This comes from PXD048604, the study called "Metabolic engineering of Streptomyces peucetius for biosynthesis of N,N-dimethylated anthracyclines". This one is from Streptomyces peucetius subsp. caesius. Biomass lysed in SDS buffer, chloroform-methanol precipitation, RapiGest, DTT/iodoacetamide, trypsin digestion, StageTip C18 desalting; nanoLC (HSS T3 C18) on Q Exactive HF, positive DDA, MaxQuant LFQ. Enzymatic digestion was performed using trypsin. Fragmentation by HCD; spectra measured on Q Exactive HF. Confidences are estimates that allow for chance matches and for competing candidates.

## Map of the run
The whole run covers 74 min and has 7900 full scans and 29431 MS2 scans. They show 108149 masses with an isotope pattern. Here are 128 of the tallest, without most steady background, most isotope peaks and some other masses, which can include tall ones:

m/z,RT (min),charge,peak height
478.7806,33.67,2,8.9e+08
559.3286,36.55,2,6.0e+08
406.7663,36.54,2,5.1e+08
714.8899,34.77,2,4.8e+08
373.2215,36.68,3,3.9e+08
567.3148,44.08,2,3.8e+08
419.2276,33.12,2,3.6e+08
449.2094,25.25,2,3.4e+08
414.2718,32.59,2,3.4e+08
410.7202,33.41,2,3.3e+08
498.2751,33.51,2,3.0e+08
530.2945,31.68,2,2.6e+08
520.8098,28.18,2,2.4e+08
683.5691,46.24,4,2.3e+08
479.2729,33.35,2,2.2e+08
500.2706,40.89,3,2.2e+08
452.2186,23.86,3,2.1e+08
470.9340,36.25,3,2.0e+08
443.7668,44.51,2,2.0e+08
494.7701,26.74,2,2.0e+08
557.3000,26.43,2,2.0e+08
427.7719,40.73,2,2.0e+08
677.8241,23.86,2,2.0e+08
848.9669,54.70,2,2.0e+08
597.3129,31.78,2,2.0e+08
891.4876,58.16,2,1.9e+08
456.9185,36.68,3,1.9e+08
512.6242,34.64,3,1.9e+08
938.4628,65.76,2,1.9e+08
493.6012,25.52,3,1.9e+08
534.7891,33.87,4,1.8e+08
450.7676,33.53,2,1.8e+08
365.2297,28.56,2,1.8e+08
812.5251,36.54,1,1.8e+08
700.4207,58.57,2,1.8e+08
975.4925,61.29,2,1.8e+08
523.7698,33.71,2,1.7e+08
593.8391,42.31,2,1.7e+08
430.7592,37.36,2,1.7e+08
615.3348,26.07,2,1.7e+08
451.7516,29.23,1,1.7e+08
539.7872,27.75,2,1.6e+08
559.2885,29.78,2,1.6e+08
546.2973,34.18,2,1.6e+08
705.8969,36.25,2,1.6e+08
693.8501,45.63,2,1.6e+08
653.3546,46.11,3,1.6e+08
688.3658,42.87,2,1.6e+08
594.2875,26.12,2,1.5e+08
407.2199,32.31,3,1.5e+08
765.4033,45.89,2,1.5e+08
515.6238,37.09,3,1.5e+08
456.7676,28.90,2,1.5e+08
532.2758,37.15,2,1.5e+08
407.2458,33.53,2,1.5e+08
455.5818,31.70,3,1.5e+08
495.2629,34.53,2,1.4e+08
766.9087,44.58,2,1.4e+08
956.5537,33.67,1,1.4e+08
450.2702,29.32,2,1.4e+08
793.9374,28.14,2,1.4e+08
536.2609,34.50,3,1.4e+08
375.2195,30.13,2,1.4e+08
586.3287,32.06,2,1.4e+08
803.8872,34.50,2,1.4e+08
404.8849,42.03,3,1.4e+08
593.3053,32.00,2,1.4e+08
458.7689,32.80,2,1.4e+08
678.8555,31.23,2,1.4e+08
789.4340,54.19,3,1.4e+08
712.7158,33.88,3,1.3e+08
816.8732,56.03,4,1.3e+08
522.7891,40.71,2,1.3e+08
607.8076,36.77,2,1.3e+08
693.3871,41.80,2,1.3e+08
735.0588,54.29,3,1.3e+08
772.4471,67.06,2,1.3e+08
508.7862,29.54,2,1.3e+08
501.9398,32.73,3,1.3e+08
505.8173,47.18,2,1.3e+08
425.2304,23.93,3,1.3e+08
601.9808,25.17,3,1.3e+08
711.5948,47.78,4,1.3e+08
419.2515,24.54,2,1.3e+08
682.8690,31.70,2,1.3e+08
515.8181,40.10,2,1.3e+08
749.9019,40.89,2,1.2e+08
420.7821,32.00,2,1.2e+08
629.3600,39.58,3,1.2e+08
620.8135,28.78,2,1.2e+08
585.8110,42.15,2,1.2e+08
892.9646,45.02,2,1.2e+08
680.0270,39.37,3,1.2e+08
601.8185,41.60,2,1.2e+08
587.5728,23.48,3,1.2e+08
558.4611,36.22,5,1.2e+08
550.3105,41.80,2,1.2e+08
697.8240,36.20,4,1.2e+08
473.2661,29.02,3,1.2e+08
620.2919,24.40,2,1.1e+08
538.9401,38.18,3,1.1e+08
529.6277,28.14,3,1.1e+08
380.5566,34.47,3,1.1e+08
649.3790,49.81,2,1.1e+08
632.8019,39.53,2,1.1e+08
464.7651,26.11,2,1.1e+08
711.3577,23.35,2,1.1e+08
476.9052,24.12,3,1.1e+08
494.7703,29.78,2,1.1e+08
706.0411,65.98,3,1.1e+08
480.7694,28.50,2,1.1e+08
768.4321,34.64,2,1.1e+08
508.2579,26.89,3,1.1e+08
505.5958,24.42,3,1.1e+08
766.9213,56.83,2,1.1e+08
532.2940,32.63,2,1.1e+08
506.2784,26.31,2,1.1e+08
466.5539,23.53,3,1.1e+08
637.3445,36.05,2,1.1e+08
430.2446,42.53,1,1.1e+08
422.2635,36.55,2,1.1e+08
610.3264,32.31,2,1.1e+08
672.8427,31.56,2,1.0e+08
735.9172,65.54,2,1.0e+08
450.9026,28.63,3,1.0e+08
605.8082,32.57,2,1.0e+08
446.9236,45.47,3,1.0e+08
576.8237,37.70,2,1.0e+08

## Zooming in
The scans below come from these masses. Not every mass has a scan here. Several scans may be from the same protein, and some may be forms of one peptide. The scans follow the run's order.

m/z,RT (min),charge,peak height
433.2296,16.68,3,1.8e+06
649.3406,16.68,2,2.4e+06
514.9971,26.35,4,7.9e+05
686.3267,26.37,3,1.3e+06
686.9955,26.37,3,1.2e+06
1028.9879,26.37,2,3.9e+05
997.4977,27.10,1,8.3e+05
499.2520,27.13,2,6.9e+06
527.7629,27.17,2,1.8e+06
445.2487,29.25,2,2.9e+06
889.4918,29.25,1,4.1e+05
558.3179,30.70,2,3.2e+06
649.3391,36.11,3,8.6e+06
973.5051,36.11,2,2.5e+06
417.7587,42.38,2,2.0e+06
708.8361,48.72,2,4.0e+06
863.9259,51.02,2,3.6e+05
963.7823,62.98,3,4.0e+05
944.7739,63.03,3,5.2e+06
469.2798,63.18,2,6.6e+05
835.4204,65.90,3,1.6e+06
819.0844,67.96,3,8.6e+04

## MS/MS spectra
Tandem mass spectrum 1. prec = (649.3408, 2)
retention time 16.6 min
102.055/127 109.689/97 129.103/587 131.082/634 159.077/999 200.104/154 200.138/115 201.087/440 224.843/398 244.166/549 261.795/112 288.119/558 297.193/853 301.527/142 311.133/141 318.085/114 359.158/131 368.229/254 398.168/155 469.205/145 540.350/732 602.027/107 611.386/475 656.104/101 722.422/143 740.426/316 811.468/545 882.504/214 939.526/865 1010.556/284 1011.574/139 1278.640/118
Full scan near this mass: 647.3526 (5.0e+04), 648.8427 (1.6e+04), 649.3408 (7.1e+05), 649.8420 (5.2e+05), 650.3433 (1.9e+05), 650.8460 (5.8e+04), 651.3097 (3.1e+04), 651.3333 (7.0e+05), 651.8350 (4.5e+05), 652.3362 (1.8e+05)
Assignments: y2+ +PK at 244.166, y5+ +PAK at 540.350, y6+ +A at 611.386, y7+ +E at 740.426, y8+ +A at 811.468, y9+ +A at 882.504, y10+ +G at 939.526, y11+ +A at 1010.556, b2+ +SA at 159.077, b3+ +E at 288.119, b4+ +A at 359.158, y1-H2O+ at 129.103, y7-H2O+ at 722.422, b5-H2O+ at 398.168, b6-H2O+ at 469.205, a2+ at 131.082, AGA internal at 200.104, AK internal at 200.138, AE internal at 201.087, PAK internal at 297.193, APAK internal at 368.229, imm E at 102.055
Proposed peptide: SAEAGAAEAPAKPK (99%)

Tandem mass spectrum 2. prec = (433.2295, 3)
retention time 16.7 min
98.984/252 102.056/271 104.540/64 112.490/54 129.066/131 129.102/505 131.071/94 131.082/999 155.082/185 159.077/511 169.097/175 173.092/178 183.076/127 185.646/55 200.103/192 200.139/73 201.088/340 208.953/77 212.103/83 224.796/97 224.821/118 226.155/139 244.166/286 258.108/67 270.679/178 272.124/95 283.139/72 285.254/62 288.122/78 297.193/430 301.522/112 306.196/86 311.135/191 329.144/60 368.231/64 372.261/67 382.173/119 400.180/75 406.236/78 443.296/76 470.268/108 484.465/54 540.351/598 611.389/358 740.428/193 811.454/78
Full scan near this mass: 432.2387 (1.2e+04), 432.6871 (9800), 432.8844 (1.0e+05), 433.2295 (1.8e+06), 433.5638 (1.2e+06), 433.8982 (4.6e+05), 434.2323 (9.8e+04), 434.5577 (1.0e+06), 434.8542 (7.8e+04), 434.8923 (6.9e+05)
Same neutral mass as scan 1, in a different charge state and at about the same time. Shared peaks include that scan's b2+, b3+, y2+, y5+, y6+, y7+ and y8+.
Assignments: y2+ +PK at 244.166, y3+ +K at 372.261, y4+ +A at 443.296, y5+ +P at 540.351, y5++ at 270.679, y6+ +A at 611.389, y6++ at 306.196, y7+ +E at 740.428, y8+ +A at 811.454, y8++ at 406.236, y10++ +GA at 470.268, b2+ +SA at 159.077, b3+ +E at 288.122, y1-H2O+ at 129.102, y2-H2O+ at 226.155, a2+ at 131.082, AG internal at 129.066, AP internal at 169.097, AE-CO internal at 173.092, AE-H2O internal at 183.076, AGA internal at 200.103, AK internal at 200.139, AE internal at 201.088, EAG internal at 258.108, AEA internal at 272.124, PAK internal at 297.193, AEAG internal at 329.144, APAK internal at 368.231, imm E at 102.056
Proposed peptide: SAEAGAAEAPAKPK (99%)

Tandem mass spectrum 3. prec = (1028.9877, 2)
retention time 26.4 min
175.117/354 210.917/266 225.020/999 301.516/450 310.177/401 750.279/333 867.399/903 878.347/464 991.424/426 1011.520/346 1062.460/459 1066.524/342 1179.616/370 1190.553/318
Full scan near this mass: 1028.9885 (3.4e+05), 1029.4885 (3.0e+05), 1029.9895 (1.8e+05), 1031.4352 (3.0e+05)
Assignments: y2+ +YK at 310.177, y7+ at 867.399, y9+ +AK at 1066.524, y10+ +I at 1179.616, b7+ at 750.279, b8+ +Q at 878.347, b9+ +I at 991.424, b10+ +A at 1062.460, b11+ +K at 1190.553
Proposed peptide: GYYGGDHQIAKPTTEEYK (90%)

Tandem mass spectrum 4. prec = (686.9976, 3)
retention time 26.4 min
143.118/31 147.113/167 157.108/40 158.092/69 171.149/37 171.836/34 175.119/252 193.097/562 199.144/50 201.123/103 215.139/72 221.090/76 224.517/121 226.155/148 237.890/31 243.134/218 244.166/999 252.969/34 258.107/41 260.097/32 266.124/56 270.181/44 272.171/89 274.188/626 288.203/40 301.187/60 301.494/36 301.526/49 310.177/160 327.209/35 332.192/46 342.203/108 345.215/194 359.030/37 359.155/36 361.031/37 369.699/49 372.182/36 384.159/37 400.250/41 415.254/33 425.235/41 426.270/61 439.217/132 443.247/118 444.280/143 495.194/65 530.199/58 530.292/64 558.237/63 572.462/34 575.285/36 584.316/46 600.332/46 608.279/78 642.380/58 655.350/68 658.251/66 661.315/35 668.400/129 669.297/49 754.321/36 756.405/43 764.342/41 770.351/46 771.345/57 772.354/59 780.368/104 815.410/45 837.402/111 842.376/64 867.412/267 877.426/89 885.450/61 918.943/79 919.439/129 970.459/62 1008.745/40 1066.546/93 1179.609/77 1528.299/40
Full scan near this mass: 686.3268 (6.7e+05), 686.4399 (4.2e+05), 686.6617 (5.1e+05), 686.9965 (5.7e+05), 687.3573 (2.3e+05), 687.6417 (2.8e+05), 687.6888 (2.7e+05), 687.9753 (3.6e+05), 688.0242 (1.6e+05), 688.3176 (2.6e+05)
Assignments: y1+ +K at 147.113, y2+ +Y at 310.177, y3+ +E at 439.217, y5+ +TE at 669.297, y6+ +T at 770.351, y7+ +P at 867.412, y9+ +AK at 1066.546, y10+ +I at 1179.609, y15++ at 837.402, y16++ +Y at 918.943, b2+ +GY at 221.090, b3+ +Y at 384.159, a2+ at 193.097, PTTEE internal at 558.237, y16++ M+1 at 919.439
Proposed peptide: GYYGGDHQIAKPTTEEYK with an M+2 precursor (99%)

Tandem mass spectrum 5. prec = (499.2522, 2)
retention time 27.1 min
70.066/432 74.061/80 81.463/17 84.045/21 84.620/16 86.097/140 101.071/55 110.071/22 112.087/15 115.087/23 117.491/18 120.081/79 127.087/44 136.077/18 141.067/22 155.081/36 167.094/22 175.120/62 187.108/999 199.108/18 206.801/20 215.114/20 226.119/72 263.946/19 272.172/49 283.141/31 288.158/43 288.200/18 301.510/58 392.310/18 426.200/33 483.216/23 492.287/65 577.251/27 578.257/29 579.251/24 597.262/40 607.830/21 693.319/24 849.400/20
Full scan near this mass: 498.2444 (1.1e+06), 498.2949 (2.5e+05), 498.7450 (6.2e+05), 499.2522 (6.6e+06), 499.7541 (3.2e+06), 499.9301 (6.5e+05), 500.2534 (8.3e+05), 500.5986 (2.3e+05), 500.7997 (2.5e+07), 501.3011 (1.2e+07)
Assignments: y2+ +PA at 187.108, y3+ +T at 288.158, b2+ +GP at 155.081, b3+ +Q at 283.141, b5+ +AE at 483.216, b6+ +N at 597.262, b6-H2O+ at 579.251, b7-NH3+ at 693.319, a2+ at 127.087, TP internal at 199.108, PQ internal at 226.119, PQAE internal at 426.200, imm P at 70.066, imm T at 74.061, imm E-H2O at 84.045, imm L/I at 86.097, imm Q at 101.071
Proposed peptide: GPQAENITPA (99%)
Protein: Cold-shock protein (OGH68_01050, A0ABY6I040)

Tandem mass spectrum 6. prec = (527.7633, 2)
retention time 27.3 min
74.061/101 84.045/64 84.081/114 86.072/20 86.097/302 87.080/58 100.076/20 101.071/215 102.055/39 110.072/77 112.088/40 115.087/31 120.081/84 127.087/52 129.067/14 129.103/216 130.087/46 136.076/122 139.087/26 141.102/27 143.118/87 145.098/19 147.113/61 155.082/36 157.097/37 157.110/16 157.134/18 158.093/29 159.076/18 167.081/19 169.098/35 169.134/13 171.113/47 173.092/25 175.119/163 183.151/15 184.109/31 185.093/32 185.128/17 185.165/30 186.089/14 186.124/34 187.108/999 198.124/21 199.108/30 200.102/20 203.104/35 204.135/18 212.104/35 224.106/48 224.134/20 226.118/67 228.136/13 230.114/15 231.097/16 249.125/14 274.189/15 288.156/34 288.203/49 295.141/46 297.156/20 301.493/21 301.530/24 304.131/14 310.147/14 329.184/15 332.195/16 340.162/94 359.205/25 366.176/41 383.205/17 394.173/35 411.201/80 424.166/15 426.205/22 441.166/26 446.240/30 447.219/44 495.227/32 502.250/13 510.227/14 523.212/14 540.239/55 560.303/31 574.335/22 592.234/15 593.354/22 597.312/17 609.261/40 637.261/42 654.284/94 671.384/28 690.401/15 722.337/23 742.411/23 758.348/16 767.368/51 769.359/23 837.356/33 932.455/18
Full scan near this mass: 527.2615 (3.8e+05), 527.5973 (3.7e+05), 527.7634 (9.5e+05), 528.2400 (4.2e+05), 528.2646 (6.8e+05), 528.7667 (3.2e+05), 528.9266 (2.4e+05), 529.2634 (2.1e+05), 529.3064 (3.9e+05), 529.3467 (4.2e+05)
Compared with scan 5, the neutral mass is about 57.02 Da heavier. The peaks in common include that scan's y2+ and y3+. Shifted by that mass: that scan's b2+ to 212.104, b3+ to 340.162, b5+ to 540.239, b6+ to 654.284.
Assignments: y2+ +PA at 187.108, y3+ +T at 288.156, b2+ +(+57.02)-GP at 212.104, b3+ +Q at 340.162, b4+ +A at 411.201, b5+ +E at 540.239, b6+ +N at 654.284, b7+ +I at 767.368, y2-H2O+ at 169.098, b4-NH3+ at 394.173, b5-NH3+ at 523.212, b6-NH3+ at 637.261, a2+ at 184.109, a4+ at 383.205, PQA internal at 297.156, NIT internal at 329.184, imm T at 74.061, imm E-H2O at 84.045, imm L/I at 86.097, imm Q at 101.071, imm E at 102.055
Proposed peptide: (+57.02)-GPQAENITPA (75%)
Protein: Cold-shock protein (OGH68_01050, A0ABY6I040), if the peptide is right

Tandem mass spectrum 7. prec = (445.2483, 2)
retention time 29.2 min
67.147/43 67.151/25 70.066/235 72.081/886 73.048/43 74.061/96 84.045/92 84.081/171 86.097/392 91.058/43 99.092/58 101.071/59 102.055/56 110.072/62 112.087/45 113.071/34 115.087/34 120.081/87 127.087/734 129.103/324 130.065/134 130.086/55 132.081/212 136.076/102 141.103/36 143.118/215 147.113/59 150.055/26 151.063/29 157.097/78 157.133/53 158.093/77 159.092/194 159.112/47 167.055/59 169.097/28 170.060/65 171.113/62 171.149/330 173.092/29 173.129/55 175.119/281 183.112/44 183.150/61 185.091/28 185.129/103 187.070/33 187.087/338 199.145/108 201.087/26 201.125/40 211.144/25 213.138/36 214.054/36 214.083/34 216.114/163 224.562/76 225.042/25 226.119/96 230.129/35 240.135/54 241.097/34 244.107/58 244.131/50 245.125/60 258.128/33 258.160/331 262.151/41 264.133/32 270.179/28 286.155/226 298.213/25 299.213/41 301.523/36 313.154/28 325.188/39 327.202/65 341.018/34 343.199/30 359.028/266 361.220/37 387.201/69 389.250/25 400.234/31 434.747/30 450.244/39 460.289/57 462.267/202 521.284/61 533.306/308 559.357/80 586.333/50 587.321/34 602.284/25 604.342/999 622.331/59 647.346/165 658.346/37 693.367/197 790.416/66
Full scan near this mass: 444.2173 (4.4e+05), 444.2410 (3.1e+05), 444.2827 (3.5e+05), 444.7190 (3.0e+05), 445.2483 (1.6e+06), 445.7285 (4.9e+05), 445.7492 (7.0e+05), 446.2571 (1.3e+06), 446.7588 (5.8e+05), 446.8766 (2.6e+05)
Assignments: y1+ +R at 175.119, y2+ +S at 262.151, y3+ +V at 361.220, y4+ +T at 462.267, y5+ +A at 533.306, y6+ +A at 604.342, y7+ +W at 790.416, b2+ +VW at 286.155, y1-NH3+ at 158.093, y2-NH3+ at 245.125, y6-H2O+ at 586.333, y6-NH3+ at 587.321, y7-NH3++ at 387.201, a2+ at 258.160, AAT-H2O internal at 226.119, AAT internal at 244.131, AATV internal at 343.199, imm V at 72.081, imm T at 74.061, imm R-NH3 at 112.087, imm W at 159.092
Proposed peptide: VWAATVSR (99%)

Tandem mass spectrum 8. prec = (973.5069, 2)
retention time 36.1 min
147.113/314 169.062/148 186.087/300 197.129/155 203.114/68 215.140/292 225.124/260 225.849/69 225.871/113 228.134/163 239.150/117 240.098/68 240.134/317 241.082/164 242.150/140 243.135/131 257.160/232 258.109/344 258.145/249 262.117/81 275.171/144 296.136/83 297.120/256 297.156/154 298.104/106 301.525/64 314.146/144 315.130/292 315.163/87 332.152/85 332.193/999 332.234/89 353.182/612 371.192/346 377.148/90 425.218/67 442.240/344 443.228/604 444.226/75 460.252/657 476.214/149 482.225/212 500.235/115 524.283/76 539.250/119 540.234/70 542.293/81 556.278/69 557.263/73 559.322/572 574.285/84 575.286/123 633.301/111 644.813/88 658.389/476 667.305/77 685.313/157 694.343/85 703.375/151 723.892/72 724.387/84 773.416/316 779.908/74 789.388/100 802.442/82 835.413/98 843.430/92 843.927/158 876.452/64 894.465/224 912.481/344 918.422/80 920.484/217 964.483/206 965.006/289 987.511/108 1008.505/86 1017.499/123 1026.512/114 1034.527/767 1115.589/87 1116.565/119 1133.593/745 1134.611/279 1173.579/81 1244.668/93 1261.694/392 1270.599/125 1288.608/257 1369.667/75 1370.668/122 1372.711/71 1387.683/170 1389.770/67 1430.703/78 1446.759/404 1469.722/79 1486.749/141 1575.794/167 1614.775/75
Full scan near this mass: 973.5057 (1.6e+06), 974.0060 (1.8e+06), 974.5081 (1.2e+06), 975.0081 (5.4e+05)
Assignments: y1+ +K at 147.113, y2+ +Q at 275.171, y3+ +G at 332.193, y4+ +Q at 460.252, y5+ +V at 559.322, y6+ +V at 658.389, y7+ +D at 773.416, y8+ +F at 920.484, y9+ +N at 1034.527, y10+ +V at 1133.593, y11+ +K at 1261.694, y12+ +Q at 1389.770, y13+ +G at 1446.759, y13++ at 723.892, y14+ +E at 1575.794, b2+ +EL at 243.135, b3+ +Q at 371.192, b4+ +E at 500.235, b5+ +G at 557.263, b6+ +Q at 685.313, b8+ +KV at 912.481, b9+ +N at 1026.512, b10+ +F at 1173.579, b11+ +D at 1288.608, b11++ at 644.813, b12+ +V at 1387.683, b12++ at 694.343, b13+ +V at 1486.749, y2-H2O+ at 257.160, y2-NH3+ at 258.145, y3-NH3+ at 315.163, y4-H2O+ at 442.240, y4-NH3+ at 443.228, y5-NH3+ at 542.293, y9-NH3+ at 1017.499, y10-H2O+ at 1115.589, y10-NH3+ at 1116.565, y11-NH3+ at 1244.668, y12-NH3+ at 1372.711, y14-NH3++ at 779.908, y15-H2O++ at 843.430, y15-NH3++ at 843.927, b2-H2O+ at 225.124, b3-H2O+ at 353.182, b4-H2O+ at 482.225, b5-H2O+ at 539.250, b5-NH3+ at 540.234, b6-H2O+ at 667.305, b8-H2O+ at 894.465, b9-H2O+ at 1008.505, b11-H2O+ at 1270.599, b12-H2O+ at 1369.667, b12-NH3+ at 1370.668, b13-NH3+ at 1469.722, a2+ at 215.140, parent-H2O++ at 964.483, parent-NH3++ at 965.006, GQ internal at 186.087, VQ internal at 228.134, QE-H2O internal at 240.098, LQ internal at 242.150, QE internal at 258.109, NF internal at 262.117, QEG-H2O internal at 297.120, QGQ internal at 314.146, QEG internal at 315.130, NFD internal at 377.148, VNFD internal at 476.214
Proposed peptide: ELQEGQKVNFDVVQGQK (99%)
Protein: Cold-shock protein (OGH68_01050, A0ABY6I040)

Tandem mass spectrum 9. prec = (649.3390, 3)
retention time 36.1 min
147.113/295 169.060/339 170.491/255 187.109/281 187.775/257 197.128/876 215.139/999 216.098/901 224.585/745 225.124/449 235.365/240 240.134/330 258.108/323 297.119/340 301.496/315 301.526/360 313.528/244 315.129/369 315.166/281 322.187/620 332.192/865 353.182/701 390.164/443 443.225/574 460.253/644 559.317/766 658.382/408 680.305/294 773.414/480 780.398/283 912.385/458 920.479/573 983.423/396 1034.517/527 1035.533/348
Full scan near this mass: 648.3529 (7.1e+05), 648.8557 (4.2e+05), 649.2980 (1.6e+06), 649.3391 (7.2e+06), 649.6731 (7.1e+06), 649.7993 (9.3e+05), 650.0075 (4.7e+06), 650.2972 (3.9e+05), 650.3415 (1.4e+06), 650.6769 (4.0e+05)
The same neutral mass as scan 8, in a different charge state and at about the same time. Recurring here: scan 8's y1+, y3+, y4+, y5+, y6+, y7+, y8+ and y9+.
Assignments: y1+ +K at 147.113, y3+ +GQ at 332.192, y4+ +Q at 460.253, y5+ +V at 559.317, y6+ +V at 658.382, y7+ +D at 773.414, y8+ +F at 920.479, y9+ +N at 1034.517, y3-NH3+ at 315.166, y4-NH3+ at 443.225, b2-H2O+ at 225.124, b3-H2O+ at 353.182, a2+ at 215.139, QE internal at 258.108, QEG-H2O internal at 297.119, QEG internal at 315.129
Proposed peptide: ELQEGQKVNFDVVQGQK (99%)
Protein: Cold-shock protein (OGH68_01050, A0ABY6I040)

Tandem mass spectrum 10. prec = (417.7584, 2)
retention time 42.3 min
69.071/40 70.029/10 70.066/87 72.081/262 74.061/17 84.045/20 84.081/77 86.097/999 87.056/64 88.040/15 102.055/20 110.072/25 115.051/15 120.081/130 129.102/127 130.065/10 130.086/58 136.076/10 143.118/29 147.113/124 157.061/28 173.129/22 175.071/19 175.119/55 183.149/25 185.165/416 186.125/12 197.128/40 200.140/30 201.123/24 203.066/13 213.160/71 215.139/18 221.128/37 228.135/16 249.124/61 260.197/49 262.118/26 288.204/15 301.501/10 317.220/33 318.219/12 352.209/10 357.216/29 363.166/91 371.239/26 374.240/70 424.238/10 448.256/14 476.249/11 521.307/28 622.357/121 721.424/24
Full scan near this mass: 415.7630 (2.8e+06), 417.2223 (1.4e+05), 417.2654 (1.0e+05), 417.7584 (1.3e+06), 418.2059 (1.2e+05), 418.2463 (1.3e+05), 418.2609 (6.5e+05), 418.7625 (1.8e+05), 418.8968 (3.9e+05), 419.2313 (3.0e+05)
Assignments: y1+ +K at 147.113, y2+ +L at 260.197, y3+ +N at 374.240, y4+ +F at 521.307, y5+ +T at 622.357, y6+ +V at 721.424, b2+ +IV at 213.160, y1-H2O+ at 129.102, y1-NH3+ at 130.086, y3-NH3+ at 357.216, y6-H2O++ at 352.209, a2+ at 185.165, VT-CO internal at 173.129, NL-CO internal at 200.140, VT internal at 201.123, TF-CO internal at 221.128, NL internal at 228.135, TF internal at 249.124, FN internal at 262.118, TFN internal at 363.166, TFNL internal at 476.249, imm V at 72.081, imm T at 74.061, imm K-NH3 at 84.081, imm L/I at 86.097, imm N at 87.056, imm F at 120.081
Proposed peptide: IVTFNLK (99%)

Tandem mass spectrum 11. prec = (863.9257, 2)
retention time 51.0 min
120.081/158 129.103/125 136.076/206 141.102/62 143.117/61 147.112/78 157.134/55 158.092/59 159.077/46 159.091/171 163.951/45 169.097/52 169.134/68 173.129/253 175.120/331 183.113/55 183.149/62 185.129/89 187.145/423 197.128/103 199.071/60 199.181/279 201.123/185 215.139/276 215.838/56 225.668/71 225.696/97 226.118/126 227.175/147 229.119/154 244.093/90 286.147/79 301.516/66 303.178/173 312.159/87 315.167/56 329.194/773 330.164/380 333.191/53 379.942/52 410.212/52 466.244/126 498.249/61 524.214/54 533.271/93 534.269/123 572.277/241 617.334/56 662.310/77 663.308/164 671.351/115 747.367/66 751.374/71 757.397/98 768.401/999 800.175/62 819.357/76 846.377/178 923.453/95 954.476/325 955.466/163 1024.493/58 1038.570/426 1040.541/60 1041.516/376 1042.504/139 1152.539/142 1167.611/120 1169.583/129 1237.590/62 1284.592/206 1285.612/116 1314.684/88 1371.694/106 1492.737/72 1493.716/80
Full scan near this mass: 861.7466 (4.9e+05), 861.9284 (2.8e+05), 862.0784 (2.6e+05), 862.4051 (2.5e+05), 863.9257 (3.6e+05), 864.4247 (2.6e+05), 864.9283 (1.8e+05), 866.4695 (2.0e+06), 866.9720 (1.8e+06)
Assignments: y1+ +R at 175.120, y3+ +GP at 329.194, y6+ +GAD at 572.277, y7+ +V at 671.351, y8+ +P at 768.401, y9+ +W at 954.476, y10+ +S at 1041.516, y11+ +Q at 1169.583, y12+ +D at 1284.592, b2+ +TL at 215.139, b3+ +D at 330.164, y1-NH3+ at 158.092, y8-NH3+ at 751.374, y10-NH3+ at 1024.493, y11-NH3+ at 1152.539, b2-H2O+ at 197.128, b3-H2O+ at 312.159, a2+ at 187.145, LD-CO internal at 201.123, LD internal at 229.119, DQ internal at 244.093, imm W at 159.091
Proposed peptide: TLDLDQSWPVGADGPR (99%)

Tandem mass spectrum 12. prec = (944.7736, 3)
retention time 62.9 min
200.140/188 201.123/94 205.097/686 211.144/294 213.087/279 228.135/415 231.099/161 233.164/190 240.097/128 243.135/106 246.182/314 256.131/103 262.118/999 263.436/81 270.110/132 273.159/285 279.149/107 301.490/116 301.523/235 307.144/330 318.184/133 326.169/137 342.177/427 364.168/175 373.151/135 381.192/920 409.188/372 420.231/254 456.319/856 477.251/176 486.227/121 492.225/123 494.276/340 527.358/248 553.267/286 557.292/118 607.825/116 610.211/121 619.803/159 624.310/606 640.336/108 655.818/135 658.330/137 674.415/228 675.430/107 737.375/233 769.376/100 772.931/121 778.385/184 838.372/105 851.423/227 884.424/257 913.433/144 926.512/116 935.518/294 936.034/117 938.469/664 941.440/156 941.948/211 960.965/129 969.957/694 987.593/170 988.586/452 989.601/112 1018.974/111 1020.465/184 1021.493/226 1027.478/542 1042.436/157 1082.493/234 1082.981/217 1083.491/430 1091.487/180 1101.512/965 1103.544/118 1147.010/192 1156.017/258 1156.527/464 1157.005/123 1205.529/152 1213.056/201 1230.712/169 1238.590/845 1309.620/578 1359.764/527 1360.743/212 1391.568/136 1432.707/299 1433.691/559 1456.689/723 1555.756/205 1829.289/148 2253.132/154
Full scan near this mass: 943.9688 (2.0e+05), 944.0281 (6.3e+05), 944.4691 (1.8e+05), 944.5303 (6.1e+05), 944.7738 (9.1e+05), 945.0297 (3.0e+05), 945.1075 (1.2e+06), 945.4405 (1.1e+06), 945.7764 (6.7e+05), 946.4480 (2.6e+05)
Assignments: y5+ at 553.267, y6+ +A at 624.310, y8+ +NI at 851.423, y9+ +S at 938.469, y10+ +Y at 1101.512, y11+ +H at 1238.590, y11++ at 619.803, y12+ +A at 1309.620, y13+ +F at 1456.689, y14+ +V at 1555.756, y14++ at 778.385, y16++ +PD at 884.424, y18++ +GG at 941.440, y19++ +G at 969.957, y20++ +D at 1027.478, y21++ +Q at 1091.487, y22++ +E at 1156.017, b2+ +GF at 205.097, b3+ +G at 262.118, b4+ +F at 409.188, y14-H2O++ at 769.376, y19-H2O++ at 960.965, y20-NH3++ at 1018.974, y21-H2O++ at 1082.493, y21-NH3++ at 1082.981, y22-H2O++ at 1147.010, a4+ at 381.192, NI-CO internal at 200.140, PD internal at 213.087, NI internal at 228.135, IE internal at 243.135, GPD internal at 270.110, y18++ M+1 at 941.948, y21-NH3++ M+1 at 1083.491, y22++ M+1 at 1156.527
Proposed peptide: GFGFIEQDGGGPDVFAHYSNIASSGFR (99%)
Protein: Cold-shock protein (OGH68_01050, A0ABY6I040)

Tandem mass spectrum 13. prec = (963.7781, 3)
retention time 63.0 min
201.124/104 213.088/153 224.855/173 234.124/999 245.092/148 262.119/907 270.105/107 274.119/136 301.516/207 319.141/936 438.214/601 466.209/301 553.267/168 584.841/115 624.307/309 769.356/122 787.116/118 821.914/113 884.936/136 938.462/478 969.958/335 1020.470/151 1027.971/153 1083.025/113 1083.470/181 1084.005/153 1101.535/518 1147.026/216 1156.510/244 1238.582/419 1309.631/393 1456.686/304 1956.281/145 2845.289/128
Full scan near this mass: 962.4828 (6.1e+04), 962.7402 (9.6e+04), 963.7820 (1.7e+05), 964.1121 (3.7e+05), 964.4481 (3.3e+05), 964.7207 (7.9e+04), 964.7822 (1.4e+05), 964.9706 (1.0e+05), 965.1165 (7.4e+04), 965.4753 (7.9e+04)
Assignments: y5+ at 553.267, y6+ +A at 624.307, y9+ +SNI at 938.462, y10+ +Y at 1101.535, y11+ +H at 1238.582, y12+ +A at 1309.631, y13+ +F at 1456.686, y19++ at 969.958, b2+ +(+57.02)-GF at 262.119, b3+ +G at 319.141, b4+ +F at 466.209, y22-H2O++ at 1147.026, a2+ at 234.124, a4+ at 438.214, PD internal at 213.088
Proposed peptide: (+57.02)-GFGFIEQDGGGPDVFAHYSNIASSGFR (40%)
Protein: Cold-shock protein (OGH68_01050, A0ABY6I040), if the peptide is right

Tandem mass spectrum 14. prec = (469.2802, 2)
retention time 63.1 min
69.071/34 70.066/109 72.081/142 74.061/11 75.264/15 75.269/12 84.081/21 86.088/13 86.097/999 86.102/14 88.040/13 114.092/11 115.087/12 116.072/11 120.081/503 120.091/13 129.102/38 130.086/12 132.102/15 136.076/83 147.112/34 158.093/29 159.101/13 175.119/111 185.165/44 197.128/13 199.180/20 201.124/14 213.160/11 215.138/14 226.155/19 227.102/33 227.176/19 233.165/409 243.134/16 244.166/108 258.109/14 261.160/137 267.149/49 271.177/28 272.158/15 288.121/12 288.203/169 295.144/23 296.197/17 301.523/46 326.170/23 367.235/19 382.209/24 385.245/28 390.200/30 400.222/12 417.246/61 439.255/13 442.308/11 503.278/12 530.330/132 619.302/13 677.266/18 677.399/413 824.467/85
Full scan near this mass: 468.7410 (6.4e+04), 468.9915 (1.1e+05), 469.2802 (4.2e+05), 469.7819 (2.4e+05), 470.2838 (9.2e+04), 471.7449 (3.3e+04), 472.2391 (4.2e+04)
Assignments: y1+ +R at 175.119, y2+ +L at 288.203, y3+ +E at 417.246, y4+ +L at 530.330, y5+ +F at 677.399, y6+ +F at 824.467, b2+ +IF at 261.160, y1-NH3+ at 158.093, y2-NH3+ at 271.177, y3-NH3+ at 400.222, a2+ at 233.165, LE-CO internal at 215.138, LE internal at 243.134, FF-CO internal at 267.149, FF internal at 295.144, FLE internal at 390.200, imm L/I at 86.097, imm F at 120.081
Proposed peptide: IFFLELR (99%)

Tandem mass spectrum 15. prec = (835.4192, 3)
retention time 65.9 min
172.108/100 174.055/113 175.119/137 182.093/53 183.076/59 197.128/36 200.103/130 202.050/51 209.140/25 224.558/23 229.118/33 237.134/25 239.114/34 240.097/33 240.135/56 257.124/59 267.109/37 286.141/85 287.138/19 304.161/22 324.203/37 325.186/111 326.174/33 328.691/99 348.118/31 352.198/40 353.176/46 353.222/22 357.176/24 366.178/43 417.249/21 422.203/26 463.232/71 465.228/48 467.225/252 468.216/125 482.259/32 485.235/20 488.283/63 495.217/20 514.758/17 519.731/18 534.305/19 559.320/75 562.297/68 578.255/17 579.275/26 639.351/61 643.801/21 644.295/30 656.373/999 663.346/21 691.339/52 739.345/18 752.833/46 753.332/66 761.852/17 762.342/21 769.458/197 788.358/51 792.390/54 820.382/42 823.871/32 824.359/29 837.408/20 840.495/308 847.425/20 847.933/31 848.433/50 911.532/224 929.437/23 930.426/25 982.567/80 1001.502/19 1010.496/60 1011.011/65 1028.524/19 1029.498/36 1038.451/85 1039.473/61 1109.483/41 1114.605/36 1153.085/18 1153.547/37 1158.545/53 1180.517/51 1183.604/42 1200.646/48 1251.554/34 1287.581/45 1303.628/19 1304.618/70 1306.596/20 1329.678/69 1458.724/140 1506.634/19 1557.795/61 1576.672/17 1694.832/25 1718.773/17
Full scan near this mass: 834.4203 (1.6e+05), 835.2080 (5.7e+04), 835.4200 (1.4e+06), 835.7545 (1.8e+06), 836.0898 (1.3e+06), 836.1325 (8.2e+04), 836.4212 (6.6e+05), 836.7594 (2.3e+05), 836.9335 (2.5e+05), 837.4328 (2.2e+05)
Assignments: y1+ +R at 175.119, y2+ +E at 304.161, y3+ +L at 417.249, y4+ +A at 488.283, y5+ +A at 559.320, y6+ +P at 656.373, y6++ at 328.691, y7+ +L at 769.458, y8+ +A at 840.495, y9+ +A at 911.532, y10+ +A at 982.567, y11+ +W(+31.99) at 1200.646, y12+ +E at 1329.678, y13+ +E at 1458.724, y14+ +V at 1557.795, y15+ +H at 1694.832, y15++ at 847.933, y21++ at 1153.085, b2+ +QA at 200.103, b3+ +G at 257.124, b5+ +LD at 485.235, b12+ at 1304.618, b13++ +W(+31.99) at 761.852, y2-NH3+ at 287.138, y6-NH3+ at 639.351, y11-NH3+ at 1183.604, y18-H2O++ at 1001.502, b2-H2O+ at 182.093, b2-NH3+ at 183.076, b3-H2O+ at 239.114, b3-NH3+ at 240.097, b4-H2O+ at 352.198, b5-H2O+ at 467.225, b5-NH3+ at 468.216, b7-H2O+ at 663.346, b8-H2O+ at 792.390, b9-H2O+ at 929.437, b9-NH3+ at 930.426, b9-H2O++ at 465.228, b10-H2O+ at 1028.524, b10-NH3+ at 1029.498, b10-H2O++ at 514.758, b11-NH3+ at 1158.545, b11-H2O++ at 579.275, b12-NH3+ at 1287.581, b12-H2O++ at 643.801, b12-NH3++ at 644.295, b13-H2O++ at 752.833, b13-NH3++ at 753.332, b14-H2O++ at 788.358, b15-H2O++ at 823.871, b15-NH3++ at 824.359, b16-NH3+ at 1718.773, a2+ at 172.108, PV internal at 197.128, HV-CO internal at 209.140, LD internal at 229.118, HV internal at 237.134, PAA internal at 240.135, EH internal at 267.109, GLD internal at 286.141, LDP internal at 326.174, EW(+31.99) internal at 348.118, AGLD internal at 357.176, VEH internal at 366.178, PVEH internal at 463.232, PAALE internal at 482.259, EHVE internal at 495.217, PVEHV internal at 562.297, PVEHVE internal at 691.339, y15++ M+1 at 848.433
Proposed peptide: QAGLDPVEHVEEW(+31.99)AAALPAALER (90%)

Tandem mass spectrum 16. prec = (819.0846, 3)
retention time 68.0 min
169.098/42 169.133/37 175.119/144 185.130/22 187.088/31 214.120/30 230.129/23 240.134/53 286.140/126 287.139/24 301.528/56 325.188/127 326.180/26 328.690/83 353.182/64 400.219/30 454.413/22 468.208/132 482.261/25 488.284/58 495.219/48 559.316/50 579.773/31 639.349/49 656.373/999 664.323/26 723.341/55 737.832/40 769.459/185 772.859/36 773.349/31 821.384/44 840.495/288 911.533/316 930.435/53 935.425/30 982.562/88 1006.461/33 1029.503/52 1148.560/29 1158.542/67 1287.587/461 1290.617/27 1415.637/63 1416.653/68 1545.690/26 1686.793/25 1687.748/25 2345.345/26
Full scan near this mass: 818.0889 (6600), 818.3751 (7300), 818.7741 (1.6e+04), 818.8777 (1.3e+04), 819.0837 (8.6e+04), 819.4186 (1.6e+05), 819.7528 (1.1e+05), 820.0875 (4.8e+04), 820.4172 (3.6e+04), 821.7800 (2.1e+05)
Against scan 15, this peptide measures about 49.00 Da lighter. The peaks in common include that scan's y4+, y5+, y6+, y6++, y7+, y8+, y9+ and y10+.
Assignments: y1+ +R at 175.119, y4+ +ALE at 488.284, y5+ +A at 559.316, y6+ +P at 656.373, y6++ at 328.690, y7+ +L at 769.459, y8+ +A at 840.495, y9+ +A at 911.533, y10+ +A at 982.562, b4+ at 353.182, b5+ +D at 468.208, b9+ at 930.435, b10+ +V at 1029.503, b11+ +E at 1158.542, b11++ at 579.773, b12+ +E at 1287.587, b14++ +WA at 772.859, b16+ +AA at 1686.793, y2-NH3+ at 287.139, y3-NH3+ at 400.219, y6-NH3+ at 639.349, a4+ at 325.188, PA internal at 169.098, AL internal at 185.130, AAA internal at 214.120, PAA internal at 240.134, GLD internal at 286.140, PAALE internal at 482.261, EHVE internal at 495.219
Proposed peptide: (-17.03)-QAGLDPVEHVEEWAAALPAALER (99%)

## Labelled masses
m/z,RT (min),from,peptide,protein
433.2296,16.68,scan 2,SAEAGAAEAPAKPK,-
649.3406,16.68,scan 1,SAEAGAAEAPAKPK,-
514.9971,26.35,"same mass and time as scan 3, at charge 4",GYYGGDHQIAKPTTEEYK,-
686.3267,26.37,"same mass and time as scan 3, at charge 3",GYYGGDHQIAKPTTEEYK,-
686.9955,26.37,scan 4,GYYGGDHQIAKPTTEEYK with an M+2 precursor,-
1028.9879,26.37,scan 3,GYYGGDHQIAKPTTEEYK,-
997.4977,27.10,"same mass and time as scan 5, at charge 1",GPQAENITPA,Cold-shock protein (A0ABY6I040)
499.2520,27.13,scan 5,GPQAENITPA,Cold-shock protein (A0ABY6I040)
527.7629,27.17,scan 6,(+57.02)-GPQAENITPA (uncertain),"Cold-shock protein (A0ABY6I040), if the peptide is right"
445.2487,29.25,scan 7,VWAATVSR,-
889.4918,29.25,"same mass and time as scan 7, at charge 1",VWAATVSR,-
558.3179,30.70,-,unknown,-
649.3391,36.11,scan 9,ELQEGQKVNFDVVQGQK,Cold-shock protein (A0ABY6I040)
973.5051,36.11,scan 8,ELQEGQKVNFDVVQGQK,Cold-shock protein (A0ABY6I040)
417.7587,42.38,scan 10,IVTFNLK,-
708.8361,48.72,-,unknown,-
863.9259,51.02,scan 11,TLDLDQSWPVGADGPR,-
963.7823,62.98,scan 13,(+57.02)-GFGFIEQDGGGPDVFAHYSNIASSGFR (only a guess),"Cold-shock protein (A0ABY6I040), if the peptide is right"
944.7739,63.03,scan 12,GFGFIEQDGGGPDVFAHYSNIASSGFR,Cold-shock protein (A0ABY6I040)
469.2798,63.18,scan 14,IFFLELR,-
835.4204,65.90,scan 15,QAGLDPVEHVEEW(+31.99)AAALPAALER,-
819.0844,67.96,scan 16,(-17.03)-QAGLDPVEHVEEWAAALPAALER,-

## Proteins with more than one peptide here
- Scans 5, 8, 9 and 12: 3 peptides of Cold-shock protein (OGH68_01050, A0ABY6I040). These scans cover residues 14-67 of its 67 residues. Scans 6 and 13 may belong here too.